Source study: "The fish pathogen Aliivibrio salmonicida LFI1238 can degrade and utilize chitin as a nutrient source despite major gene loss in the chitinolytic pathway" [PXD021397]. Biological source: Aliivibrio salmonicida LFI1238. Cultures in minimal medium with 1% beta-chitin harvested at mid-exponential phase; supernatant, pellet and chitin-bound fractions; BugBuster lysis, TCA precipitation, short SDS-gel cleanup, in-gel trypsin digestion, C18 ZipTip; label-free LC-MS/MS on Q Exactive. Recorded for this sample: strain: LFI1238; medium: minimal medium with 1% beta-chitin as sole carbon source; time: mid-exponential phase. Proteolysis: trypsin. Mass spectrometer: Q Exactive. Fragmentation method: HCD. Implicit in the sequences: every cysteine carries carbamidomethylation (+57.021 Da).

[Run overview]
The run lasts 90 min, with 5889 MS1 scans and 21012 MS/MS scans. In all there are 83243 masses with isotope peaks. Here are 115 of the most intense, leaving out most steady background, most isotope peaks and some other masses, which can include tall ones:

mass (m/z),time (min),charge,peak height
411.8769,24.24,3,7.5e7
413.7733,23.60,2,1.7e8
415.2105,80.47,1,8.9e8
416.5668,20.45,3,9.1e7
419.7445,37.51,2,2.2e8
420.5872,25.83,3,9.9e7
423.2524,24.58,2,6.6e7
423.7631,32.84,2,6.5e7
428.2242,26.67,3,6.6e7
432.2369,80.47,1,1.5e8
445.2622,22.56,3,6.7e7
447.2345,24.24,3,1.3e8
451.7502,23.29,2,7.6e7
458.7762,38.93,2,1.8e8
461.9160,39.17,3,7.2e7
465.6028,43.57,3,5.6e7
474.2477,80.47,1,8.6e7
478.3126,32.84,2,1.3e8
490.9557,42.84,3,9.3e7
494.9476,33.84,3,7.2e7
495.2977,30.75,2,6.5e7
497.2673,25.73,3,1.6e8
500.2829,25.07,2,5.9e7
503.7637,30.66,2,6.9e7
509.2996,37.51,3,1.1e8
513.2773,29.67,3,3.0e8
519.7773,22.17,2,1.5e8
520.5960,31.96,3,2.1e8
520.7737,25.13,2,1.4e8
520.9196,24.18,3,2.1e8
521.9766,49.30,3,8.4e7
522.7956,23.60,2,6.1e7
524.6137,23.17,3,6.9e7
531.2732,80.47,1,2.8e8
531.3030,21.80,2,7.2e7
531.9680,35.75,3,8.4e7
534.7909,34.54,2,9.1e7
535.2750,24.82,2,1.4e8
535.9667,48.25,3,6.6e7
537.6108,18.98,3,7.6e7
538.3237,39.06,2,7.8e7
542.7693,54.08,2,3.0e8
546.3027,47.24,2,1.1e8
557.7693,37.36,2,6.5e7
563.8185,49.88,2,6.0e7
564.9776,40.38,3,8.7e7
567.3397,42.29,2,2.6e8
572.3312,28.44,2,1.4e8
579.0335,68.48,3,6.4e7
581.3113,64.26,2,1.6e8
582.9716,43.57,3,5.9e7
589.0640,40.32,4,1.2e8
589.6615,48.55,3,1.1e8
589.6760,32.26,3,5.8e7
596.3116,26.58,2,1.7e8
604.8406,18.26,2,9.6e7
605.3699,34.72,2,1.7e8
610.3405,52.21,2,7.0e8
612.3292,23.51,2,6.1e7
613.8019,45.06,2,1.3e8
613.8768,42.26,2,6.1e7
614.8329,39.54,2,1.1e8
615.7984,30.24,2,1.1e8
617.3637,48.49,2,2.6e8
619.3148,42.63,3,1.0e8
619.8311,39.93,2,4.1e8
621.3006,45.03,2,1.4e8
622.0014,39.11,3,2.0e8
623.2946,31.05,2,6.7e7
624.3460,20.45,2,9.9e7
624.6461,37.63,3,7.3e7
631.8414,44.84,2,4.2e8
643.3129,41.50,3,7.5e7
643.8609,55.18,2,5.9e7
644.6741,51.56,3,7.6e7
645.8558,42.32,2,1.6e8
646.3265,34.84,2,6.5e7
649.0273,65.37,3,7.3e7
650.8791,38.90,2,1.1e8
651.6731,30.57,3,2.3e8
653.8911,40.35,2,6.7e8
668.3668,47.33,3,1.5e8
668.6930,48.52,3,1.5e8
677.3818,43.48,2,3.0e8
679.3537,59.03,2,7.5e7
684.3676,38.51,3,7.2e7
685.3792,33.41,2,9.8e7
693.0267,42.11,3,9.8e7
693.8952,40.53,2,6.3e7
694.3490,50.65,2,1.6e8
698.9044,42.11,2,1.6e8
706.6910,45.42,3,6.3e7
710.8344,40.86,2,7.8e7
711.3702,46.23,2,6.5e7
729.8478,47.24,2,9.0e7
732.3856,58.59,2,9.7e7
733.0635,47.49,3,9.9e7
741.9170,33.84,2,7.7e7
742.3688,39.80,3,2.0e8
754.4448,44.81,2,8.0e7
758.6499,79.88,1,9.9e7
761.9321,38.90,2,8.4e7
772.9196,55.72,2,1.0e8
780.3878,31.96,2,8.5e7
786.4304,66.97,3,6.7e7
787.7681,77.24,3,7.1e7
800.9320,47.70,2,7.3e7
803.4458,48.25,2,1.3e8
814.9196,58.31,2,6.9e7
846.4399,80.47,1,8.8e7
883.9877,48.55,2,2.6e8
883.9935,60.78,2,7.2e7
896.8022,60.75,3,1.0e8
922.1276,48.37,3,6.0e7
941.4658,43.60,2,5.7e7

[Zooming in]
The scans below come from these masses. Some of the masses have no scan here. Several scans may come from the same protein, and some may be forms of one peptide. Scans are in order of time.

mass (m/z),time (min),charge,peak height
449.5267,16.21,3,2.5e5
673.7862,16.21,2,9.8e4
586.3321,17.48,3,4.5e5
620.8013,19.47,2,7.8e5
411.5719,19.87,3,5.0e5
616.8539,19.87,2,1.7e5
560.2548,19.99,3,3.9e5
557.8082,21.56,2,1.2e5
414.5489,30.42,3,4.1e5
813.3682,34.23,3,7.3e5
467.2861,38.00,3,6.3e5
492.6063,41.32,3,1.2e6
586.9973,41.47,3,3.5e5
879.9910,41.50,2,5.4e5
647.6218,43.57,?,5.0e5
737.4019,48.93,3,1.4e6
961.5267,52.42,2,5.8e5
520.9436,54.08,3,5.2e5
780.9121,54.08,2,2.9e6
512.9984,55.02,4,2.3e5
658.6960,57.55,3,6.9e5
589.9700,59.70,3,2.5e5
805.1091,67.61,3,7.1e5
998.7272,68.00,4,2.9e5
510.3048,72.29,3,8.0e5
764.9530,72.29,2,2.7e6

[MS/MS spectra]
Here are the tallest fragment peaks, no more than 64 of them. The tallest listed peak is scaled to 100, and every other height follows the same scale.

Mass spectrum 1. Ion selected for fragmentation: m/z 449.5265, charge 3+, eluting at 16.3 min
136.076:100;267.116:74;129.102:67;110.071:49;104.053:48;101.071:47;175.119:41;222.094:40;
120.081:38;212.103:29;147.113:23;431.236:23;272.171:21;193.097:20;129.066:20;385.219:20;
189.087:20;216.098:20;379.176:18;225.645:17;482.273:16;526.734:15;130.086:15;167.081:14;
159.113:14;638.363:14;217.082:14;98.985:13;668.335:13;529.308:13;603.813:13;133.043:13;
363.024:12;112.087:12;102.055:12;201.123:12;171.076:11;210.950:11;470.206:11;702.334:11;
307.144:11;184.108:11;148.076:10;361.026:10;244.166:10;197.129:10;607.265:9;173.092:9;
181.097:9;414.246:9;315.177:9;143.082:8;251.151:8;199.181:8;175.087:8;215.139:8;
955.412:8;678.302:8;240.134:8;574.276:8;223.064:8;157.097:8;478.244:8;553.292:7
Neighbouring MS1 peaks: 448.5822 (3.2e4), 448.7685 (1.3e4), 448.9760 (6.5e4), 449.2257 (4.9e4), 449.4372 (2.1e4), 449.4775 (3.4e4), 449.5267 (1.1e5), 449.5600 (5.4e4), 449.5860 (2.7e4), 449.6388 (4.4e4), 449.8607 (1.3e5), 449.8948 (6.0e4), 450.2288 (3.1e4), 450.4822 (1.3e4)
Match: MYPNYAHYCK
Assignment confidence: 99%
Protein: Uncharacterized protein (VSAL_I2848, B6ENB4)
Annotated peaks: 104.05 immonium M, 110.07 immonium H, 129.10 y1-H2O, 130.09 y1-NH3, 133.04 immonium C(cam), 136.08 immonium Y, 147.11 y1, 267.12 a2, 307.14 y2, 470.21 y3, 526.73 y8²⁺, 607.27 y4, 678.30 y5, 955.41 y7

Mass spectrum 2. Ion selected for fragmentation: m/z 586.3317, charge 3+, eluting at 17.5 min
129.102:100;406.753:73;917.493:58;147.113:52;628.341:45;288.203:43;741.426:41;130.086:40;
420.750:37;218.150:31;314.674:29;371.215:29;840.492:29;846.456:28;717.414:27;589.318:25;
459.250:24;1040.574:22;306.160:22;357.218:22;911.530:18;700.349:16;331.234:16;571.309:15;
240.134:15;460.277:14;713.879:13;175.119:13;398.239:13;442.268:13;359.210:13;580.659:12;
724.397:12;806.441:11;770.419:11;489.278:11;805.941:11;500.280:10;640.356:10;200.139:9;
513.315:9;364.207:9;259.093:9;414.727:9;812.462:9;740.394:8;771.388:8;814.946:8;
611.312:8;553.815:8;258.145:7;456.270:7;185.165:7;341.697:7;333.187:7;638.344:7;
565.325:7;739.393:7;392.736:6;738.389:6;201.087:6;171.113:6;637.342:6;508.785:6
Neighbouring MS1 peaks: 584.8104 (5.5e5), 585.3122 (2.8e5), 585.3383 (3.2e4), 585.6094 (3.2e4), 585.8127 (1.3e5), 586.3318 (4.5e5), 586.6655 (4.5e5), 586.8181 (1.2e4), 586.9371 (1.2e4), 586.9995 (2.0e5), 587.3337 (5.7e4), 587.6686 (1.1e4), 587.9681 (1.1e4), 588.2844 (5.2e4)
Match: no confident match

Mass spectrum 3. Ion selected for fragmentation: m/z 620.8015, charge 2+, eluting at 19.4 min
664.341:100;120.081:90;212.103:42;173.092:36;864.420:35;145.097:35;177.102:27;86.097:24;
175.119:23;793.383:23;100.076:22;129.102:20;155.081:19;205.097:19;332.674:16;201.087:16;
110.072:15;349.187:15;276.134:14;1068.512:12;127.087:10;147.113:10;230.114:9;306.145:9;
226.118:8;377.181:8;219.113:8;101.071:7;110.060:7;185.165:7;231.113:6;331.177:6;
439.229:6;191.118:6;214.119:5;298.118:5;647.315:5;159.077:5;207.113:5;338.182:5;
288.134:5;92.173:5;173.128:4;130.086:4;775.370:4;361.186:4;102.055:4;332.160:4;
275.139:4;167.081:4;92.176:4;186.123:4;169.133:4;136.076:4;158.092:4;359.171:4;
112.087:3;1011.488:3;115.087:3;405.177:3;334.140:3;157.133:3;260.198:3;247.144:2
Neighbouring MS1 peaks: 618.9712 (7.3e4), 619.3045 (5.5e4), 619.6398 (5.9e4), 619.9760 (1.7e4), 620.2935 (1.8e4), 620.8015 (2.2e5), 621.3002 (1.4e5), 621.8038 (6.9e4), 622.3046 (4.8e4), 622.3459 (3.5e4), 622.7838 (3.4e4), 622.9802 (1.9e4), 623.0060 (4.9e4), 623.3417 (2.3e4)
Match: ATGFAEPQTYR
Assignment confidence: 99%
Protein: Uncharacterized protein (VSAL_I2848, B6ENB4)
Annotated peaks: 101.07 immonium Q, 102.06 immonium E, 112.09 immonium R-NH3, 120.08 immonium F, 136.08 immonium Y, 145.10 a2, 155.08 b2-H2O, 158.09 y1-NH3, 159.08 internal TG, 173.09 b2, 175.12 y1, 177.10 internal GF-CO, 191.12 internal FA-CO, 201.09 internal AE, 205.10 internal GF, 212.10 b3-H2O, 219.11 internal FA, 226.12 internal PQ, 230.11 b3, 276.13 internal GFA, 288.13 internal TGF-H2O, 306.15 internal TGF, 332.67 y5²⁺, 338.18 y2, 349.19 a4, 359.17 b4-H2O, 377.18 b4, 405.18 internal GFAE, 439.23 y3, 647.32 y5-NH3, 664.34 y5, 775.37 y6-H2O, 793.38 y6, 864.42 y7, 1011.49 y8, 1068.51 y9

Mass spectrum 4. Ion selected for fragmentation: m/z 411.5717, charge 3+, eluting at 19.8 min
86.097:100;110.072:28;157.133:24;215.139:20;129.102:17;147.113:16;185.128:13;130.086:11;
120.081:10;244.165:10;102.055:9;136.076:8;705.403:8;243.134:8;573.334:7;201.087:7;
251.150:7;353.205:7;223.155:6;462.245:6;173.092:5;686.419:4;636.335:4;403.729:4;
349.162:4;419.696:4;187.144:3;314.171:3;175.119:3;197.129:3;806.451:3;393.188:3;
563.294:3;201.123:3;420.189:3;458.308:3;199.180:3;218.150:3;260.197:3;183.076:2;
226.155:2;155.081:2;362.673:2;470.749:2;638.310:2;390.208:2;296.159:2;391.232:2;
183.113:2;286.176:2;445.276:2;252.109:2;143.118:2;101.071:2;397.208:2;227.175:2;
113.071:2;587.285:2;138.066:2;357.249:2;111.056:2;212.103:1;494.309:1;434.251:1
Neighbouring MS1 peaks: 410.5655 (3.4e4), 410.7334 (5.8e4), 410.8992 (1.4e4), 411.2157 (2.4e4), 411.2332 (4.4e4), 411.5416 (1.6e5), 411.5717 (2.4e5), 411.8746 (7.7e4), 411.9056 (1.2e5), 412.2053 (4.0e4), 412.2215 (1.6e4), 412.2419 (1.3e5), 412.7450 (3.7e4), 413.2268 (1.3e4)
Match: IEALTPNHLPK
Assignment confidence: 99%
Protein: Periplasmic solute binding receptor protein (torT, B6EI78)
Annotated peaks: 86.10 immonium L/I, 102.06 immonium E, 110.07 immonium H, 129.10 y1-H2O, 130.09 y1-NH3, 147.11 y1, 157.13 internal AL-CO, 173.09 internal EA-CO, 183.08 internal EA-H2O, 185.13 internal AL, 201.09 internal EA, 212.10 internal PN, 215.14 a2, 223.16 internal HL-CO, 226.16 y2-H2O, 243.13 b2, 244.17 y2, 251.15 internal HL, 252.11 internal NH, 286.18 a3, 296.16 b3-H2O, 314.17 b3, 349.16 internal PNH, 353.21 y6²⁺, 357.25 y3, 403.73 y7²⁺, 462.25 internal PNHL, 494.31 y4, 705.40 y6, 806.45 y7

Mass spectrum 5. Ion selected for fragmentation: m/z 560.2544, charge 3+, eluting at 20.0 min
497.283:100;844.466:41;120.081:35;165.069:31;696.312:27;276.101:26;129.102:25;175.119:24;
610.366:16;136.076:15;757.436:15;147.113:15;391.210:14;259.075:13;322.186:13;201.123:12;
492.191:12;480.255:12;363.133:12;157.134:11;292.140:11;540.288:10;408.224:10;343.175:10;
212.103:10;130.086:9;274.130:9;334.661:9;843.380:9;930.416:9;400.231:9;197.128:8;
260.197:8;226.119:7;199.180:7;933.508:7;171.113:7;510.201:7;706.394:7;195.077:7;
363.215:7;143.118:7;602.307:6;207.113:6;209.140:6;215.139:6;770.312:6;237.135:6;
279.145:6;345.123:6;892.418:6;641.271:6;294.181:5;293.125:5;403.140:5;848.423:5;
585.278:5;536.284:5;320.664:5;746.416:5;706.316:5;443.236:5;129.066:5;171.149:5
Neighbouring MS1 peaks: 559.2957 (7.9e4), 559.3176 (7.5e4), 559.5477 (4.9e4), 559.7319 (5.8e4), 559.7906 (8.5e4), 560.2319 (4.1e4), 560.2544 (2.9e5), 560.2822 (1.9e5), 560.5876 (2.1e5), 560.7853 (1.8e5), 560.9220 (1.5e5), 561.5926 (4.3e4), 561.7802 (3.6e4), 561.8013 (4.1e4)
Match: GPHVPNM(ox)SFCQNFK
Assignment confidence: 99%
Protein: Threonine--tRNA ligase (thrS, B6EN34)
Annotated peaks: 120.08 immonium F, 129.10 y1-H2O, 130.09 y1-NH3, 147.11 y1, 274.13 b3-H2O, 292.14 b3, 294.18 y2, 363.22 a4, 391.21 b4, 403.14 internal CQN, 408.22 y3, 536.28 y4, 585.28 b6-NH3, 602.31 b6, 696.31 y5, 843.38 y6, 930.42 y7

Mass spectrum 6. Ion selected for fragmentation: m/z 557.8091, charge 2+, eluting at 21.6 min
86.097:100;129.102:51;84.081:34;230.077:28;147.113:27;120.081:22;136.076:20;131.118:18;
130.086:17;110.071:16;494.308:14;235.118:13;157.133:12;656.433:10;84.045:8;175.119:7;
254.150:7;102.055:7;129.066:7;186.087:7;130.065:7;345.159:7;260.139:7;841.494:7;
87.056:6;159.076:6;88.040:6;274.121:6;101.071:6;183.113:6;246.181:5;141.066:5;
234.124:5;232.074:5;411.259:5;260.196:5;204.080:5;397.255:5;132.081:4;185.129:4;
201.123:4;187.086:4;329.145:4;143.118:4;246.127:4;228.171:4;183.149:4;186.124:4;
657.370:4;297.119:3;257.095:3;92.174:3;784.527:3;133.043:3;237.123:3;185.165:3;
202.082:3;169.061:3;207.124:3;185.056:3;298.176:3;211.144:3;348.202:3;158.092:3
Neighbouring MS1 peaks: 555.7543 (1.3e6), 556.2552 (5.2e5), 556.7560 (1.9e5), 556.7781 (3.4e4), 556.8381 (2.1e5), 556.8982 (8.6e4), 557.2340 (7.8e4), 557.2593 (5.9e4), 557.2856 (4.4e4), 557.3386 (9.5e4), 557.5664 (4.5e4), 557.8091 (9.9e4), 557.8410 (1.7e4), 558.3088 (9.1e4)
Match: ICAIYPHLK
Assignment confidence: 99%
Protein: Periplasmic solute binding receptor protein (torT, B6EI78)
Annotated peaks: 84.08 immonium K-NH3, 86.10 immonium L/I, 110.07 immonium H, 129.10 y1-H2O, 130.09 y1-NH3, 133.04 immonium C(cam), 136.08 immonium Y, 147.11 y1, 246.13 a2, 260.20 y2, 274.12 b2, 345.16 b3, 348.20 internal PHL, 397.26 y3, 494.31 y4, 657.37 y5, 841.49 y7

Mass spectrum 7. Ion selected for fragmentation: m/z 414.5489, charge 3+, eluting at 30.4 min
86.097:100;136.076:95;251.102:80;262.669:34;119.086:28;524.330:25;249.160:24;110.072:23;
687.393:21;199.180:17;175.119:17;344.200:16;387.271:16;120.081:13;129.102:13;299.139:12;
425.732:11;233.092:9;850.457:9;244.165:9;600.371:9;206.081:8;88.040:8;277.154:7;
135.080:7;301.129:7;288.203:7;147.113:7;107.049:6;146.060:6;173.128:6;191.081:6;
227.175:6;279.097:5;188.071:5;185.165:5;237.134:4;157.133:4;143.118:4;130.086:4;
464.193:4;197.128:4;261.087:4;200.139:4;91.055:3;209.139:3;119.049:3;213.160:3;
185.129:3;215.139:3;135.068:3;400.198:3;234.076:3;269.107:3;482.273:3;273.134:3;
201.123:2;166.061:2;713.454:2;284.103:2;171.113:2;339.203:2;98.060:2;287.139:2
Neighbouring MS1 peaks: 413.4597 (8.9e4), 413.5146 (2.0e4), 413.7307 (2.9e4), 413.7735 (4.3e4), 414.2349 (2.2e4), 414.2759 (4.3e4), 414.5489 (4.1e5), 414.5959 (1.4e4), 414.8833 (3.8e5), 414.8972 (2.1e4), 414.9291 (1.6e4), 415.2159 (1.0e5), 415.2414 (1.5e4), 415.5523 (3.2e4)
Match: DYIYYHVLR
Assignment confidence: 99%
Protein: NAD kinase (nadK, B6EKA4)
Annotated peaks: 86.10 immonium L/I, 88.04 a1, 110.07 immonium H, 136.08 immonium Y, 175.12 y1, 185.17 internal VL-CO, 209.14 internal HV-CO, 213.16 internal VL, 237.13 internal HV, 249.16 internal YI-CO, 251.10 a2, 261.09 b2-H2O, 262.67 y4²⁺, 273.13 internal YH-CO, 277.15 internal YI, 279.10 b2, 288.20 y2, 301.13 internal YH, 344.20 y5²⁺, 387.27 y3, 400.20 internal YHV, 425.73 y6²⁺, 464.19 internal YYH, 482.27 y7²⁺, 524.33 y4, 687.39 y5, 850.46 y6

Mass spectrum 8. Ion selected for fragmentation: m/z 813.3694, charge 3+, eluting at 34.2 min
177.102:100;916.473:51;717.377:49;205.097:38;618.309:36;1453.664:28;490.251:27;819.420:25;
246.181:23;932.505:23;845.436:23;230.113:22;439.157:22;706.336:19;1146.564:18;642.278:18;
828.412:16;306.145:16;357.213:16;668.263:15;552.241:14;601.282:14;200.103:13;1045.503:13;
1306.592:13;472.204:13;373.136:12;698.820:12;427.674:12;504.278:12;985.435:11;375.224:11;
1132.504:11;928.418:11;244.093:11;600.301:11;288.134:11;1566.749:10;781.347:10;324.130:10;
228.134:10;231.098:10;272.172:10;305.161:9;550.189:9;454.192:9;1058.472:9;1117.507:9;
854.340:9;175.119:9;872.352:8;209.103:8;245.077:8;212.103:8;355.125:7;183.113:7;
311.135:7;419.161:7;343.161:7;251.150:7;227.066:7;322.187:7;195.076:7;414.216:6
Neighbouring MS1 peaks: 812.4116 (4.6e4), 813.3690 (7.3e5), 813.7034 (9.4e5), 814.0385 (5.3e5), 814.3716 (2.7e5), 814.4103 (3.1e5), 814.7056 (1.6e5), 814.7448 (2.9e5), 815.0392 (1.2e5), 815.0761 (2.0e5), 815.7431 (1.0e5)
Match: GFTQDDAHIFCTEAQVQDEVK
Assignment confidence: 99%
Protein: Threonine--tRNA ligase (thrS, B6EN34)
Annotated peaks: 177.10 a2, 200.10 internal AQ, 205.10 b2, 209.10 internal AH, 212.10 internal TQ-H2O, 227.07 internal DE-H2O, 228.13 internal QV, 230.11 internal TQ, 231.10 internal TE, 244.09 internal QD, 245.08 internal DE, 246.18 y2, 251.15 internal HI, 288.13 b3-H2O, 306.15 b3, 322.19 internal AHI, 324.13 internal DAH, 343.16 internal VQD, 355.13 internal QDE-H2O, 357.21 y3-H2O, 373.14 internal QDE, 375.22 y3, 414.22 y7-H2O²⁺, 427.67 b8-H2O²⁺, 439.16 internal DDAH, 472.20 internal VQDE, 490.25 y4, 600.30 y5-H2O, 601.28 y5-NH3, 618.31 y5, 717.38 y6, 828.41 y7-NH3, 845.44 y7, 854.34 b8-H2O, 872.35 b8, 916.47 y8, 985.44 b9, 1058.47 y18-NH3²⁺, 1117.51 y19²⁺, 1132.50 b10, 1146.56 y10, 1306.59 y11, 1453.66 y12, 1566.75 y13

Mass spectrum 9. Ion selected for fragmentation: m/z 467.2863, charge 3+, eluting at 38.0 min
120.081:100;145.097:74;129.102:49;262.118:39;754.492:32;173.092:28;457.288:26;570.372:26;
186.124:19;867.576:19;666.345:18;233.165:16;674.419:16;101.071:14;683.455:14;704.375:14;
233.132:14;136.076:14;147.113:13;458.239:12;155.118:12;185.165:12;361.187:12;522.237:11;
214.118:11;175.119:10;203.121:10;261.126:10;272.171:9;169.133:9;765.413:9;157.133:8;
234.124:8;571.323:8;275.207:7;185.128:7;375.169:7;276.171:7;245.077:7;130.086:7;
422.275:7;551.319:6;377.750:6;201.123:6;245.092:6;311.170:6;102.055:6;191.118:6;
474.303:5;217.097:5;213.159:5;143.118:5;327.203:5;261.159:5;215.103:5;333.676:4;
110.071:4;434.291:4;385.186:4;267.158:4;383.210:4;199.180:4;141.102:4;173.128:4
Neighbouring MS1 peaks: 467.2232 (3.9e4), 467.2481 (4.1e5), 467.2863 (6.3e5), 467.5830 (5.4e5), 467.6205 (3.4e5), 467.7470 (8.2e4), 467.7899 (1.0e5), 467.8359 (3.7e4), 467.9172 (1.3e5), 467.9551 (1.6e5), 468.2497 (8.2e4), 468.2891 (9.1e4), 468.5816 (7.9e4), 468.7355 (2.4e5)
Match: TAFNVIAIIGKPR
Assignment confidence: 99%
Protein: NAD kinase (nadK, B6EKA4)
Annotated peaks: 120.08 immonium F, 145.10 a2, 157.13 internal IA-CO, 173.09 b2, 175.12 y1, 185.13 internal IA, 185.17 internal VI-CO, 186.12 internal GK, 213.16 internal VI, 214.12 internal NV, 234.12 internal FN-CO, 262.12 internal FN, 272.17 y2, 327.20 internal NVI, 361.19 internal FNV, 377.75 y7²⁺, 434.29 y8²⁺, 457.29 y4, 570.37 y5, 683.46 y6, 754.49 y7, 867.58 y8
Another precursor seems to contribute: M(ox)INFLVDEFKK, charge 3, m/z 467.25; its peaks: 147.11 y1, 261.13 b2, 275.21 y2, 375.17 b3, 422.28 y3, 522.24 b4, 551.32 y4, 666.35 y5, 765.41 y6

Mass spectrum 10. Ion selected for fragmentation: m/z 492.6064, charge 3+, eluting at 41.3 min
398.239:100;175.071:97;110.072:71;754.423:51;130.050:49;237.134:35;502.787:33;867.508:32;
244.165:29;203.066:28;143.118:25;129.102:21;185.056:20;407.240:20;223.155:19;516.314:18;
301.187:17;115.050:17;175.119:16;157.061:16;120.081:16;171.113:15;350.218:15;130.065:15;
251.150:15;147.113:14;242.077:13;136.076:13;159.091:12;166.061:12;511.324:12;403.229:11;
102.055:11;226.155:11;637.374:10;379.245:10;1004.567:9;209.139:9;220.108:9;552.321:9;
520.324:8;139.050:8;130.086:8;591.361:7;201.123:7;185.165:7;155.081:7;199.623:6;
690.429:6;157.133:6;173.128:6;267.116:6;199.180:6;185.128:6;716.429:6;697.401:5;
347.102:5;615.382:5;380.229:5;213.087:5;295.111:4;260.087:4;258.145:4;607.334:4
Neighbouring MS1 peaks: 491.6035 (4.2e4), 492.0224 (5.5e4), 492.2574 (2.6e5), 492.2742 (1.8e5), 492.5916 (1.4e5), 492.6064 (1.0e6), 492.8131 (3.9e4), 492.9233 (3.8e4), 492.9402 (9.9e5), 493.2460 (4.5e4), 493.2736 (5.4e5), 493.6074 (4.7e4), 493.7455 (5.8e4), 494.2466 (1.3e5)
Match: DSGIVHIGWLPGPK
Assignment confidence: 99%
Protein: Periplasmic solute binding receptor protein (torT, B6EI78)
Annotated peaks: 110.07 immonium H, 129.10 y1-H2O, 130.09 y1-NH3, 143.12 internal GI-CO, 147.11 y1, 155.08 internal PG, 159.09 immonium W, 171.11 internal GI, 175.07 a2, 185.06 b2-H2O, 199.62 y4²⁺, 203.07 b2, 209.14 internal VH-CO, 223.16 internal HI-CO, 226.16 y2-H2O, 237.13 internal VH, 242.08 b3-H2O, 244.17 y2, 251.15 internal HI, 258.15 internal SGI, 260.09 b3, 301.19 y3, 350.22 internal IVH, 380.23 y4-H2O, 398.24 y4, 407.24 internal GIVH, 502.79 y9²⁺, 511.32 y5, 552.32 y10²⁺, 637.37 y12²⁺, 697.40 y6, 754.42 y7, 867.51 y8, 1004.57 y9
Another precursor seems to contribute: CADLGLETVIVER, charge 3, m/z 492.26; its peaks: 175.12 y1, 347.10 b3, 403.23 y3, 516.31 y4, 615.38 y5, 716.43 y6

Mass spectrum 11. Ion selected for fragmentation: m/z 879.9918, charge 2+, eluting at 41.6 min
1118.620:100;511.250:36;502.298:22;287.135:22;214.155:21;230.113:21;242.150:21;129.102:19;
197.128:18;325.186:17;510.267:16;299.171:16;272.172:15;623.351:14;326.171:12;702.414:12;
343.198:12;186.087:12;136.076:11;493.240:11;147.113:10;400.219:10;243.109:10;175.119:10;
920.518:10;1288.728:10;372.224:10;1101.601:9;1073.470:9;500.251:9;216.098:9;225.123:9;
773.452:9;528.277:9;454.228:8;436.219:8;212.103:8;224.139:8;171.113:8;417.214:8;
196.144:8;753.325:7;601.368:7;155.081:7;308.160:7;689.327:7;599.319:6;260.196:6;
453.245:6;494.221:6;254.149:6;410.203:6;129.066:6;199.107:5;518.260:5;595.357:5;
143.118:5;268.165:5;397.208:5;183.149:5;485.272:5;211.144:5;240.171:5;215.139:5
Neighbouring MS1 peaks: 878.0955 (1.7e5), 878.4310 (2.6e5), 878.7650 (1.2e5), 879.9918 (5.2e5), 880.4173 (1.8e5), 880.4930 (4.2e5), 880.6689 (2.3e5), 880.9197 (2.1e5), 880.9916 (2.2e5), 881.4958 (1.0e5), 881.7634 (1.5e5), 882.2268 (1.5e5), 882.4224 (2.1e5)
Match: QLTQGIPTFATVNQLK
Assignment confidence: 99%
Protein: Periplasmic solute binding receptor protein (torT, B6EI78)
Annotated peaks: 129.10 y1-H2O, 143.12 internal GI-CO, 147.11 y1, 171.11 internal GI, 183.15 internal IP-CO, 186.09 internal QG, 197.13 internal LT-H2O, 199.11 internal PT, 211.14 internal IP, 212.10 internal TQ-H2O, 214.16 a2, 215.14 internal LT, 224.14 b2-H2O, 225.12 b2-NH3, 230.11 internal TQ, 242.15 b2, 243.11 internal NQ, 260.20 y2, 268.17 internal GIP, 287.14 internal TQG, 299.17 internal QGI, 325.19 b3-H2O, 326.17 b3-NH3, 343.20 b3, 400.22 internal LTQG, 417.21 internal PTFA, 453.25 b4-H2O, 454.23 b4-NH3, 485.27 y4-NH3, 502.30 y4, 510.27 b5-H2O, 511.25 b5-NH3, 518.26 internal PTFAT, 528.28 b5, 601.37 y5, 623.35 b6-H2O, 702.41 y6, 773.45 y7, 920.52 y8, 1101.60 y10-NH3, 1118.62 y10, 1288.73 y12

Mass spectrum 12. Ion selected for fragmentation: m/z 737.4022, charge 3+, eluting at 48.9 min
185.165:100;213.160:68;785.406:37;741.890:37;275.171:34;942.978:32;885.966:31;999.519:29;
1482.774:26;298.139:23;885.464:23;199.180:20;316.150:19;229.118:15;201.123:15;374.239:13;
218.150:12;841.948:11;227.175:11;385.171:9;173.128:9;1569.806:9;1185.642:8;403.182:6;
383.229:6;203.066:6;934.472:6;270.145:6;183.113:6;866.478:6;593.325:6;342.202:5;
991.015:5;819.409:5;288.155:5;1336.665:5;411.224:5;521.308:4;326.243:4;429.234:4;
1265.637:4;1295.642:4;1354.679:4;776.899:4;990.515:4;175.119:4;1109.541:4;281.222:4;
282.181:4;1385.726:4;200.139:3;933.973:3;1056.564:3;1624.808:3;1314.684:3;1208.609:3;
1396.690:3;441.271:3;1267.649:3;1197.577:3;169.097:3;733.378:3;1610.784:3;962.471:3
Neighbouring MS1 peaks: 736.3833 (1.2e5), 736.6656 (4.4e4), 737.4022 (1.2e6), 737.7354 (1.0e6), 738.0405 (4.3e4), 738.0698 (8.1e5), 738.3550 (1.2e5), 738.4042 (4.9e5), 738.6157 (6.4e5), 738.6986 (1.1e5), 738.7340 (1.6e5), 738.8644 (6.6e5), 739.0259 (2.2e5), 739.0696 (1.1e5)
Match: VLLDSLSPAEYRPTFFVGAK
Assignment confidence: 99%
Protein: Periplasmic solute binding receptor protein (torT, B6EI78)
Annotated peaks: 169.10 internal PA, 185.17 a2, 199.18 internal LL-CO, 200.14 y2-H2O, 201.12 y2-NH3, 203.07 internal DS, 213.16 b2, 218.15 y2, 227.18 internal LL, 229.12 internal LD, 270.15 internal SLS-H2O, 275.17 y3, 288.16 internal SLS, 298.14 internal PAE, 316.15 internal LDS, 326.24 b3, 342.20 internal LLD, 374.24 y4, 385.17 internal SPAE, 403.18 internal DSLS, 429.23 internal LLDS, 441.27 b4, 521.31 y5, 593.33 y10²⁺, 733.38 y13-NH3²⁺, 741.89 y13²⁺, 776.90 y14-NH3²⁺, 785.41 y14²⁺, 841.95 y15²⁺, 866.48 y8, 885.46 y16²⁺, 885.97 y16²⁺ 13C, 933.97 y17-H2O²⁺, 934.47 y17-NH3²⁺, 942.98 y17²⁺, 990.52 y18-H2O²⁺, 991.02 y18-NH3²⁺, 999.52 y18²⁺, 1185.64 y10, 1314.68 y11, 1385.73 y12, 1482.77 y13, 1569.81 y14

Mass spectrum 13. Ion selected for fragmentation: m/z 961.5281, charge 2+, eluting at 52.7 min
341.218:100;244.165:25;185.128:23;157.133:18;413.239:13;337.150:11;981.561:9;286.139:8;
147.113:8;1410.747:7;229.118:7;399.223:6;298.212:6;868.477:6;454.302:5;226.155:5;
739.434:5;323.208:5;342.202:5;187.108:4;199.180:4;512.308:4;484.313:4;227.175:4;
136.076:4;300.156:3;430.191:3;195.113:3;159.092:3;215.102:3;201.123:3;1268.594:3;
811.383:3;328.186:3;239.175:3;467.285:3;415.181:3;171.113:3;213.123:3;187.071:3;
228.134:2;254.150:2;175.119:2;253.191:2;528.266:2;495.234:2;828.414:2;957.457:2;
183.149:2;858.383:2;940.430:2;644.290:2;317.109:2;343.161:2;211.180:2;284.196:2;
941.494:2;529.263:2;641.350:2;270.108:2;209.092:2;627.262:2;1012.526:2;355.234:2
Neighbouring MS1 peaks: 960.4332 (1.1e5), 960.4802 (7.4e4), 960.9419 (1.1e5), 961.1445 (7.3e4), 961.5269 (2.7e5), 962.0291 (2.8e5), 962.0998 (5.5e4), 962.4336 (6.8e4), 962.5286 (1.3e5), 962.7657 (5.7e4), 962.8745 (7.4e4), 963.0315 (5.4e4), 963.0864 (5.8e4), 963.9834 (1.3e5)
Match: no confident match

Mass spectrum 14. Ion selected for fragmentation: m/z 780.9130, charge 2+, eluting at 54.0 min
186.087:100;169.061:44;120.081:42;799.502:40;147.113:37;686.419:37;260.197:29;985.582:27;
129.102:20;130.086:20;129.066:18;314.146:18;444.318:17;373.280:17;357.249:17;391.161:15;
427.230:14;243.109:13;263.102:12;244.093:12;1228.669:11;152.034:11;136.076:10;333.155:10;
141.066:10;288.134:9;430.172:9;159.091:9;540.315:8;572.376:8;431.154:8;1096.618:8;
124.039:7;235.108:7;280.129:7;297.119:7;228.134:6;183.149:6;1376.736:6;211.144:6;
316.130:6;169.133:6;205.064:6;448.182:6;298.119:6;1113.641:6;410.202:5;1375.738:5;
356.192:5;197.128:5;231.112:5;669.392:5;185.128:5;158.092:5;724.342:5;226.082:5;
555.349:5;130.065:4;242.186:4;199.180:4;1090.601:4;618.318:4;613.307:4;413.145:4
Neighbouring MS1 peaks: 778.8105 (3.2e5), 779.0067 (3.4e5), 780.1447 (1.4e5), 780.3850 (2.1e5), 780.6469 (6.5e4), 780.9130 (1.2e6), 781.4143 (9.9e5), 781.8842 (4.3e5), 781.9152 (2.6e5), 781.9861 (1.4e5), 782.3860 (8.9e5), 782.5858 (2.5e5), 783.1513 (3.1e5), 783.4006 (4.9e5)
Match: GQFDQWLNQALLK
Assignment confidence: 99%
Protein: Thioredoxin (trxC, B6ENN6)
Annotated peaks: 120.08 immonium F, 129.10 y1-H2O, 130.09 y1-NH3, 147.11 y1, 158.09 a2, 159.09 immonium W, 169.06 b2-NH3, 185.13 internal AL, 186.09 b2, 228.13 internal LN, 235.11 internal FD-CO, 242.19 y2-H2O, 243.11 internal NQ, 244.09 internal DQ, 260.20 y2, 263.10 internal FD, 314.15 internal NQA, 316.13 b3-NH3, 333.16 b3, 356.19 internal LNQ, 373.28 y3, 391.16 internal QFD, 427.23 internal LNQA, 430.17 b4-H2O, 431.15 b4-NH3, 444.32 y4, 448.18 b4, 555.35 y5-NH3, 572.38 y5, 669.39 y6-NH3, 686.42 y6, 799.50 y7, 985.58 y8, 1096.62 y9-NH3, 1113.64 y9, 1228.67 y10, 1375.74 y11, 1376.74 y11 13C

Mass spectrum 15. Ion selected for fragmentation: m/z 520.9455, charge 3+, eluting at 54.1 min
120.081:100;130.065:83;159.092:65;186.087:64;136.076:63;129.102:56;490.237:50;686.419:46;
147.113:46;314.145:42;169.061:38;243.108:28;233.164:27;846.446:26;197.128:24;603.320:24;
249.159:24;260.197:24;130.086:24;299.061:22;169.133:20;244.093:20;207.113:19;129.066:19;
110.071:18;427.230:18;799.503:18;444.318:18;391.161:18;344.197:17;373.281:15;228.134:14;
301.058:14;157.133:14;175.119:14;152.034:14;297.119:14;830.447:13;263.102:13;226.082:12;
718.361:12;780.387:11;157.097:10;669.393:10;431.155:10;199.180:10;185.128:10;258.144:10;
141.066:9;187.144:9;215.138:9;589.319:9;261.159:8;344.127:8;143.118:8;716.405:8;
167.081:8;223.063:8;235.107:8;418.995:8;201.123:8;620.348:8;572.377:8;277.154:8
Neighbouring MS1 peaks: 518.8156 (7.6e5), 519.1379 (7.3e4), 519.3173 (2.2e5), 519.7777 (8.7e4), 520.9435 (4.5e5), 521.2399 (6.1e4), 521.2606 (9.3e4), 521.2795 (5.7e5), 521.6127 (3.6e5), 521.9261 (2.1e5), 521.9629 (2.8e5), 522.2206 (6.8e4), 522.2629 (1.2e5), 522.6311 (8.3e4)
The same neutral mass as scan 14, at another charge and at about the same time. Shared peaks include that scan's b2, y1, y2, y3, y4, y5, y6 and y7.
Match: GQFDQWLNQALLK
Assignment confidence: 99%
Protein: Thioredoxin (trxC, B6ENN6)
Annotated peaks: 120.08 immonium F, 129.10 y1-H2O, 130.09 y1-NH3, 147.11 y1, 159.09 immonium W, 169.06 b2-NH3, 186.09 b2, 187.14 y3²⁺, 260.20 y2, 314.15 internal NQA, 373.28 y3, 391.16 internal QFD, 427.23 internal LNQA, 431.16 b4-NH3, 444.32 y4, 572.38 y5, 669.39 y6-NH3, 686.42 y6, 799.50 y7

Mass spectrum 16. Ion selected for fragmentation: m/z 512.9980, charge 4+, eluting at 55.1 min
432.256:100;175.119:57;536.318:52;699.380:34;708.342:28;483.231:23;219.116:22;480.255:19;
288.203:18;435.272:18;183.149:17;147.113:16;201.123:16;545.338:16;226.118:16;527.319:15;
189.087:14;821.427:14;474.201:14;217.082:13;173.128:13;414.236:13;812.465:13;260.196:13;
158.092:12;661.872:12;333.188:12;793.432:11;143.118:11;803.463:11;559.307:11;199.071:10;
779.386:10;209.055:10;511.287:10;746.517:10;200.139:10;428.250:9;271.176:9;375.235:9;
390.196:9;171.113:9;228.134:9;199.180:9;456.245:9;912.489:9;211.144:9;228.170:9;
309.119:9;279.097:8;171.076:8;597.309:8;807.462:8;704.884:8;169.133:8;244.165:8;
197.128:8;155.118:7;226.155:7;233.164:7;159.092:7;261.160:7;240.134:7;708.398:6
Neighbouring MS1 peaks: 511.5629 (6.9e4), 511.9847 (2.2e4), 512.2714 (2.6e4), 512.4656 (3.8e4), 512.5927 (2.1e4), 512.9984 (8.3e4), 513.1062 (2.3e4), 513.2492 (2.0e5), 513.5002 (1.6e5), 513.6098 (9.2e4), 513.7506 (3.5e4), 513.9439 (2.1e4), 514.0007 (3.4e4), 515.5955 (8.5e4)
Match: none found

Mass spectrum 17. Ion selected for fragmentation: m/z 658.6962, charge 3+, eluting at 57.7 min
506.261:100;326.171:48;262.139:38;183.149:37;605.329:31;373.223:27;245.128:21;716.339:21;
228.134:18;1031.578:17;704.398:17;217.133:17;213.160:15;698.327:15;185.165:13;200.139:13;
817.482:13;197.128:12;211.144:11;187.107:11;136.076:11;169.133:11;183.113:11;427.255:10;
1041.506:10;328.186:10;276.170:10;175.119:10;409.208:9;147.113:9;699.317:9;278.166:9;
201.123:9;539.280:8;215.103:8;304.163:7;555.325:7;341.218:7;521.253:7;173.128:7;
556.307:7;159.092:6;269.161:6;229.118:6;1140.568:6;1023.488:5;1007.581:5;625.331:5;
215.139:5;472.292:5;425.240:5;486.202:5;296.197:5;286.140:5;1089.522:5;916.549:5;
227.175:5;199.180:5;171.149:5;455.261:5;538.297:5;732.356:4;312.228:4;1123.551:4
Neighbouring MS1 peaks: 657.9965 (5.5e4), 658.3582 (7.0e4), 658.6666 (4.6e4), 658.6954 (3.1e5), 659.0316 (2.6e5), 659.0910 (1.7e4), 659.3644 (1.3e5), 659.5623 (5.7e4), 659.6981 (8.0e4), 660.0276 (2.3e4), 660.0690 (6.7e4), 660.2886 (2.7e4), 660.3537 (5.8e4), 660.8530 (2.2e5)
Match: unknown

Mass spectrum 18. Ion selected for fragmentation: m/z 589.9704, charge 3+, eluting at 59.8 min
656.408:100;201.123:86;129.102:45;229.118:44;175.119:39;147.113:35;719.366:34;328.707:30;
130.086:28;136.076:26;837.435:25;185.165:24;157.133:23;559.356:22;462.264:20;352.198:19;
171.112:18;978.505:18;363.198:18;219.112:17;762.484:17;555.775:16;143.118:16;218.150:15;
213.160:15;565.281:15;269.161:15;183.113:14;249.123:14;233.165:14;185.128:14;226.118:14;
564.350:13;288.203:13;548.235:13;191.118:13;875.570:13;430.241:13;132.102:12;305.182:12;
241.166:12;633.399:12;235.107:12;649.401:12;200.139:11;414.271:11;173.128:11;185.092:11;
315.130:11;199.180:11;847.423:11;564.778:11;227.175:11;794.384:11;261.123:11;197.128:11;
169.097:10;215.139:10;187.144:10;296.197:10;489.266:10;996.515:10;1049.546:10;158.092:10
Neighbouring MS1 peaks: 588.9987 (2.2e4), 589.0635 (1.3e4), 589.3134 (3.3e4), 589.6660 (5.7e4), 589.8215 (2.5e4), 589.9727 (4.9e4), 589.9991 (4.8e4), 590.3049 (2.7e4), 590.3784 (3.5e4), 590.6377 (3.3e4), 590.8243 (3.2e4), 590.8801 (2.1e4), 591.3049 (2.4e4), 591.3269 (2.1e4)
Match: IDDFVAFLQQEVSTR
Assignment confidence: 90%
Protein: Threonine--tRNA ligase (thrS, B6EN34)
Annotated peaks: 158.09 y1-NH3, 175.12 y1, 201.12 a2, 229.12 b2, 363.20 y3, 462.26 y4, 719.37 y6, 847.42 y7

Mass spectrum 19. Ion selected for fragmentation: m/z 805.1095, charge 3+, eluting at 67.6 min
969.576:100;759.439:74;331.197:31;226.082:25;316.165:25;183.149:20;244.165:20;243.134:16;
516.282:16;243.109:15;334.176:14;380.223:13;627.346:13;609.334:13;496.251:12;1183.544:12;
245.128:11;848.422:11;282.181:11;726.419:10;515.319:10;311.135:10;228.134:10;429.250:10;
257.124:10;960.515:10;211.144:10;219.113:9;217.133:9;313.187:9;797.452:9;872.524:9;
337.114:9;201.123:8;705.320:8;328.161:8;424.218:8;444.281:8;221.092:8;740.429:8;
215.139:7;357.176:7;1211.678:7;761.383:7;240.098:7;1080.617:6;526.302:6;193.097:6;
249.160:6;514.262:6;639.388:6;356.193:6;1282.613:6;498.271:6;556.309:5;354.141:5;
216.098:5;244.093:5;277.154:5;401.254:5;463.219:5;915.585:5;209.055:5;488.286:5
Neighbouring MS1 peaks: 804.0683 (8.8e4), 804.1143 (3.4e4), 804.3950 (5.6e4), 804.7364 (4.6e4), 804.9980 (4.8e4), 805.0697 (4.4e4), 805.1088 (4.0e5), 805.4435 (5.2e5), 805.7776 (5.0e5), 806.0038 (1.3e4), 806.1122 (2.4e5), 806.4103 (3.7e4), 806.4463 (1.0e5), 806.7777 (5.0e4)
Match: LSVQQAIGYLENQPLPFALSPK
Assignment confidence: 99%
Protein: Periplasmic solute binding receptor protein (torT, B6EI78)
Annotated peaks: 183.15 internal PL-CO, 193.10 internal GY-CO, 201.12 b2, 211.14 internal PL, 215.14 internal LE-CO, 216.10 internal EN-CO, 217.13 internal PF-CO, 219.11 internal FA, 221.09 internal GY, 226.08 internal EN-H2O, 228.13 internal VQ, 243.11 internal NQ, 243.13 internal LE, 244.09 internal EN, 244.17 y2, 245.13 internal PF, 249.16 y5-H2O²⁺, 257.12 internal QQ, 277.15 internal YL, 282.18 b3-H2O, 313.19 y3-H2O, 316.17 internal PFA, 328.16 internal QQA, 331.20 y3, 334.18 internal IGY, 356.19 internal VQQ, 357.18 internal LEN, 380.22 y7²⁺, 429.25 internal LPFA, 444.28 y4, 463.22 internal GYLE, 515.32 y5, 516.28 internal PFALS, 526.30 internal PLPFA, 556.31 b5, 609.33 b6-H2O, 627.35 b6, 639.39 internal PLPFAL, 740.43 b7, 759.44 y7, 797.45 b8, 872.52 y8, 960.52 b9, 969.58 y9, 1080.62 y10-NH3, 1211.68 y11

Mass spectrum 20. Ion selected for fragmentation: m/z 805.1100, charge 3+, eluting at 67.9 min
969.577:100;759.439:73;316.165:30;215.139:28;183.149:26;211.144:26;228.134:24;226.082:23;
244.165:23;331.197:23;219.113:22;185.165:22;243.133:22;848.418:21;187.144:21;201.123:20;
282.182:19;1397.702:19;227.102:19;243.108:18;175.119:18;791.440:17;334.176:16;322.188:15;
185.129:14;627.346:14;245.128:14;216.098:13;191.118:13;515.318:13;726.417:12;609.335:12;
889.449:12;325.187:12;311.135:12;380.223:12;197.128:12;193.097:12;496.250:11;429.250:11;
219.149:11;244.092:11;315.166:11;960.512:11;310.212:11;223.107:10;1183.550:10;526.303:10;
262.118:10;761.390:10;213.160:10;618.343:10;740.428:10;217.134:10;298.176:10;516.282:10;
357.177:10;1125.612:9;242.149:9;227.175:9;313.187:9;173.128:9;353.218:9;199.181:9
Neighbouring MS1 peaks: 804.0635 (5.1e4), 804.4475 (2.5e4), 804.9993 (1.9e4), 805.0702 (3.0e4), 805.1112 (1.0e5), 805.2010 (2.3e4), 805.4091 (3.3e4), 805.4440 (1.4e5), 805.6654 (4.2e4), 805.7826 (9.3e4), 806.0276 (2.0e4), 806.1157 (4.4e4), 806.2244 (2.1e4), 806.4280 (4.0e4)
The same precursor as scan 19 and at about the same time. Recurring here: that scan's b7, b9, y2, y3, y5, y7, y7²⁺ and y9.
Match: LSVQQAIGYLENQPLPFALSPK
Assignment confidence: 90%
Protein: Periplasmic solute binding receptor protein (torT, B6EI78)
Annotated peaks: 173.13 a2, 201.12 b2, 242.15 internal AIG, 244.17 y2, 282.18 b3-H2O, 298.18 internal LSP, 313.19 y3-H2O, 315.17 internal SVQ, 316.17 internal PFA, 331.20 y3, 334.18 internal IGY, 357.18 internal LEN, 380.22 y7²⁺, 429.25 internal LPFA, 515.32 y5, 516.28 internal PFALS, 526.30 internal PLPFA, 609.34 b6-H2O, 627.35 b6, 740.43 b7, 759.44 y7, 960.51 b9, 969.58 y9

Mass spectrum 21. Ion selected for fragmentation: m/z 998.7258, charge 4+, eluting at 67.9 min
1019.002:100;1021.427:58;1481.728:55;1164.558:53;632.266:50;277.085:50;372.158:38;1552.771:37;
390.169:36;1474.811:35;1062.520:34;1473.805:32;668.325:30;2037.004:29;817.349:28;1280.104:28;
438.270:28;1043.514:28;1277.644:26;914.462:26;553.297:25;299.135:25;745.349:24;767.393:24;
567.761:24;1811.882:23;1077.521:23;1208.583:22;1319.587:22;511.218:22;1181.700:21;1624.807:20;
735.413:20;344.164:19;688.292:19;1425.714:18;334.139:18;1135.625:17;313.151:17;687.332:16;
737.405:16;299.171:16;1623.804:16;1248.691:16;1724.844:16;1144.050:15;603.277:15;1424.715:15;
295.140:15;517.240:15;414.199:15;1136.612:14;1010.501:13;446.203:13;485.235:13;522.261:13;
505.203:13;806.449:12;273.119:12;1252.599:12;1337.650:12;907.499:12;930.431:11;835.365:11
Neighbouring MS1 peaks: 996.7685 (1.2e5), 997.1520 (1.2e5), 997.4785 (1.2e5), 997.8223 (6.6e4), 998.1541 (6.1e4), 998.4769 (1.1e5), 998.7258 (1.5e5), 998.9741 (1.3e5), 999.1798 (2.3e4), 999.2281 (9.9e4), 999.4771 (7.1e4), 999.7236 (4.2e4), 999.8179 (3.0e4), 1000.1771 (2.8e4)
Match: not identified

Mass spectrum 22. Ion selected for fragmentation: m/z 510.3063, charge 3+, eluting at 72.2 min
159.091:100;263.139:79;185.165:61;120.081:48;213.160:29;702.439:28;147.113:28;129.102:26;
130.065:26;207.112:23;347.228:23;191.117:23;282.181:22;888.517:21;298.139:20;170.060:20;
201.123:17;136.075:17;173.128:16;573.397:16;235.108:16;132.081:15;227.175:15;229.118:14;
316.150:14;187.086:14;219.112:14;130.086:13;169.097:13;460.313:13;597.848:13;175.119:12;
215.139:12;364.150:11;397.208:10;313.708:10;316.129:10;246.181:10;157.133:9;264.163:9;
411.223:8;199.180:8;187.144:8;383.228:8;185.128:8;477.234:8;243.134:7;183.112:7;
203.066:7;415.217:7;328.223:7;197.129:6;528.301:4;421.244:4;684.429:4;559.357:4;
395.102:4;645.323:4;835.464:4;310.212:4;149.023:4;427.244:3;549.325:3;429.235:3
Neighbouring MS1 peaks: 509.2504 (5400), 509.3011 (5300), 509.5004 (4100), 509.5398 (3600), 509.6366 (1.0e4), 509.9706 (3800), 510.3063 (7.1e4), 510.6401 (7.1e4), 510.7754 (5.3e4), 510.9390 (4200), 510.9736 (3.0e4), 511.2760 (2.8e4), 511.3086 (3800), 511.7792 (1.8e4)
Match: VILDSIWELLTVK
Assignment confidence: 99%
Protein: Uncharacterized protein (VSAL_I2848, B6ENB4)
Annotated peaks: 129.10 y1-H2O, 130.09 y1-NH3, 147.11 y1, 159.09 immonium W, 185.17 a2, 213.16 b2, 246.18 y2, 298.14 internal LDS-H2O, 310.21 internal LLT-H2O, 316.15 internal LDS, 328.22 internal LLT, 347.23 y3, 429.24 internal ILDS, 460.31 y4, 528.30 b5, 573.40 y5, 684.43 y6-H2O, 702.44 y6, 888.52 y7

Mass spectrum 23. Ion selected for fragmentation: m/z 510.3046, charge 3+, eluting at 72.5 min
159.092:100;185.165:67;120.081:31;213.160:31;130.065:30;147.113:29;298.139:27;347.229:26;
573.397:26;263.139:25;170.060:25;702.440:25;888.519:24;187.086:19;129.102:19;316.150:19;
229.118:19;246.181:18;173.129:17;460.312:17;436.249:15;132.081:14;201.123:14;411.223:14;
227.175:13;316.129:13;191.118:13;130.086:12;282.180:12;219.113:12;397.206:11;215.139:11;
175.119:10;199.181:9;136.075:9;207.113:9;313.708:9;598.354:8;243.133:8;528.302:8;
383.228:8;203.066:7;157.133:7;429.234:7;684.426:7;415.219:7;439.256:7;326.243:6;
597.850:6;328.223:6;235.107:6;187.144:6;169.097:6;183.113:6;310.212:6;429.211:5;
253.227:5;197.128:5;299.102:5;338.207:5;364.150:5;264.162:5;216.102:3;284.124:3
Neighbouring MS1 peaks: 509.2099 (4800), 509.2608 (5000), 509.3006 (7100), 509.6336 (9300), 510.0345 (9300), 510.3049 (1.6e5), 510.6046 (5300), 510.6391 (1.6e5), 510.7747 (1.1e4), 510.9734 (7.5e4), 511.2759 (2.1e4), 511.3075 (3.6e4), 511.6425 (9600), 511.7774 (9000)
The same precursor as scan 22 and at about the same time. Recurring here: scan 22's b5, y1, y2, y3, y4, y5, y6 and y7.
Match: VILDSIWELLTVK
Assignment confidence: 99%
Protein: Uncharacterized protein (VSAL_I2848, B6ENB4)
Annotated peaks: 129.10 y1-H2O, 130.09 y1-NH3, 147.11 y1, 159.09 immonium W, 173.13 internal SI-CO, 183.11 internal SI-H2O, 185.17 a2, 187.14 internal LT-CO, 197.13 internal LT-H2O, 199.18 internal IL-CO, 201.12 internal SI, 203.07 internal DS, 213.16 b2, 215.14 internal LT, 227.18 internal IL, 229.12 internal LD, 243.13 internal EL, 246.18 y2, 298.14 internal LDS-H2O, 310.21 internal LLT-H2O, 316.13 internal WE, 316.15 internal LDS, 326.24 b3, 328.22 internal LLT, 347.23 y3, 429.21 internal IWE, 429.23 internal ILDS, 436.25 y7-NH3²⁺, 460.31 y4, 528.30 b5, 573.40 y5, 684.43 y6-H2O, 702.44 y6, 888.52 y7

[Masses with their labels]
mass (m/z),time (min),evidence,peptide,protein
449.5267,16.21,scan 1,MYPNYAHYCK,Uncharacterized protein (B6ENB4)
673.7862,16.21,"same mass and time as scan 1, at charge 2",MYPNYAHYCK,Uncharacterized protein (B6ENB4)
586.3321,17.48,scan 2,unassigned,-
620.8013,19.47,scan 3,ATGFAEPQTYR,Uncharacterized protein (B6ENB4)
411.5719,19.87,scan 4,IEALTPNHLPK,torT
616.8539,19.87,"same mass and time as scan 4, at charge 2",IEALTPNHLPK,torT
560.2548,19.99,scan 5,GPHVPNM(ox)SFCQNFK,thrS
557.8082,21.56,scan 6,ICAIYPHLK,torT
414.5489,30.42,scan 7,DYIYYHVLR,nadK
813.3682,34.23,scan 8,GFTQDDAHIFCTEAQVQDEVK,thrS
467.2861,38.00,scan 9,TAFNVIAIIGKPR,nadK
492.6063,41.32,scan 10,DSGIVHIGWLPGPK,torT
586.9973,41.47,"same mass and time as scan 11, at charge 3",QLTQGIPTFATVNQLK,torT
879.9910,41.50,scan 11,QLTQGIPTFATVNQLK,torT
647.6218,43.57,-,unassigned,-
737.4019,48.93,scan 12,VLLDSLSPAEYRPTFFVGAK,torT
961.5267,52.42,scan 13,unassigned,-
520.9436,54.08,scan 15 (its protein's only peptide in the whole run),GQFDQWLNQALLK,trxC (rests on one peptide)
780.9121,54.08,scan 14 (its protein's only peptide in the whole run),GQFDQWLNQALLK,trxC (rests on one peptide)
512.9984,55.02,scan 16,unassigned,-
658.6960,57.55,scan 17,unassigned,-
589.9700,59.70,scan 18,IDDFVAFLQQEVSTR,thrS
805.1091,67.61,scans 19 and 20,LSVQQAIGYLENQPLPFALSPK,torT
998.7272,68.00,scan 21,unassigned,-
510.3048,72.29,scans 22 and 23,VILDSIWELLTVK,Uncharacterized protein (B6ENB4)
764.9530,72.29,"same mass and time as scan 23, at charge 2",VILDSIWELLTVK,Uncharacterized protein (B6ENB4)

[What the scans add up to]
- Scans 1, 3, 22 and 23: 3 peptides of Uncharacterized protein (VSAL_I2848, B6ENB4). These scans cover residues 29-62 of its 197 residues.
- Scans 4, 6, 10, 11, 12, 19 and 20: 6 peptides of Periplasmic solute binding receptor protein (torT, B6EI78). These scans cover residues 29-37, 104-119, 155-168, 277-309 and 311-330 of its 331 residues.
- Scans 5, 8 and 18: 3 peptides of Threonine--tRNA ligase (thrS, B6EN34). These scans cover residues 184-197, 378-398 and 621-635 of its 642 residues.
- Scans 7 and 9: 2 peptides of NAD kinase (nadK, B6EKA4). These scans cover residues 6-18 and 279-287 of its 297 residues.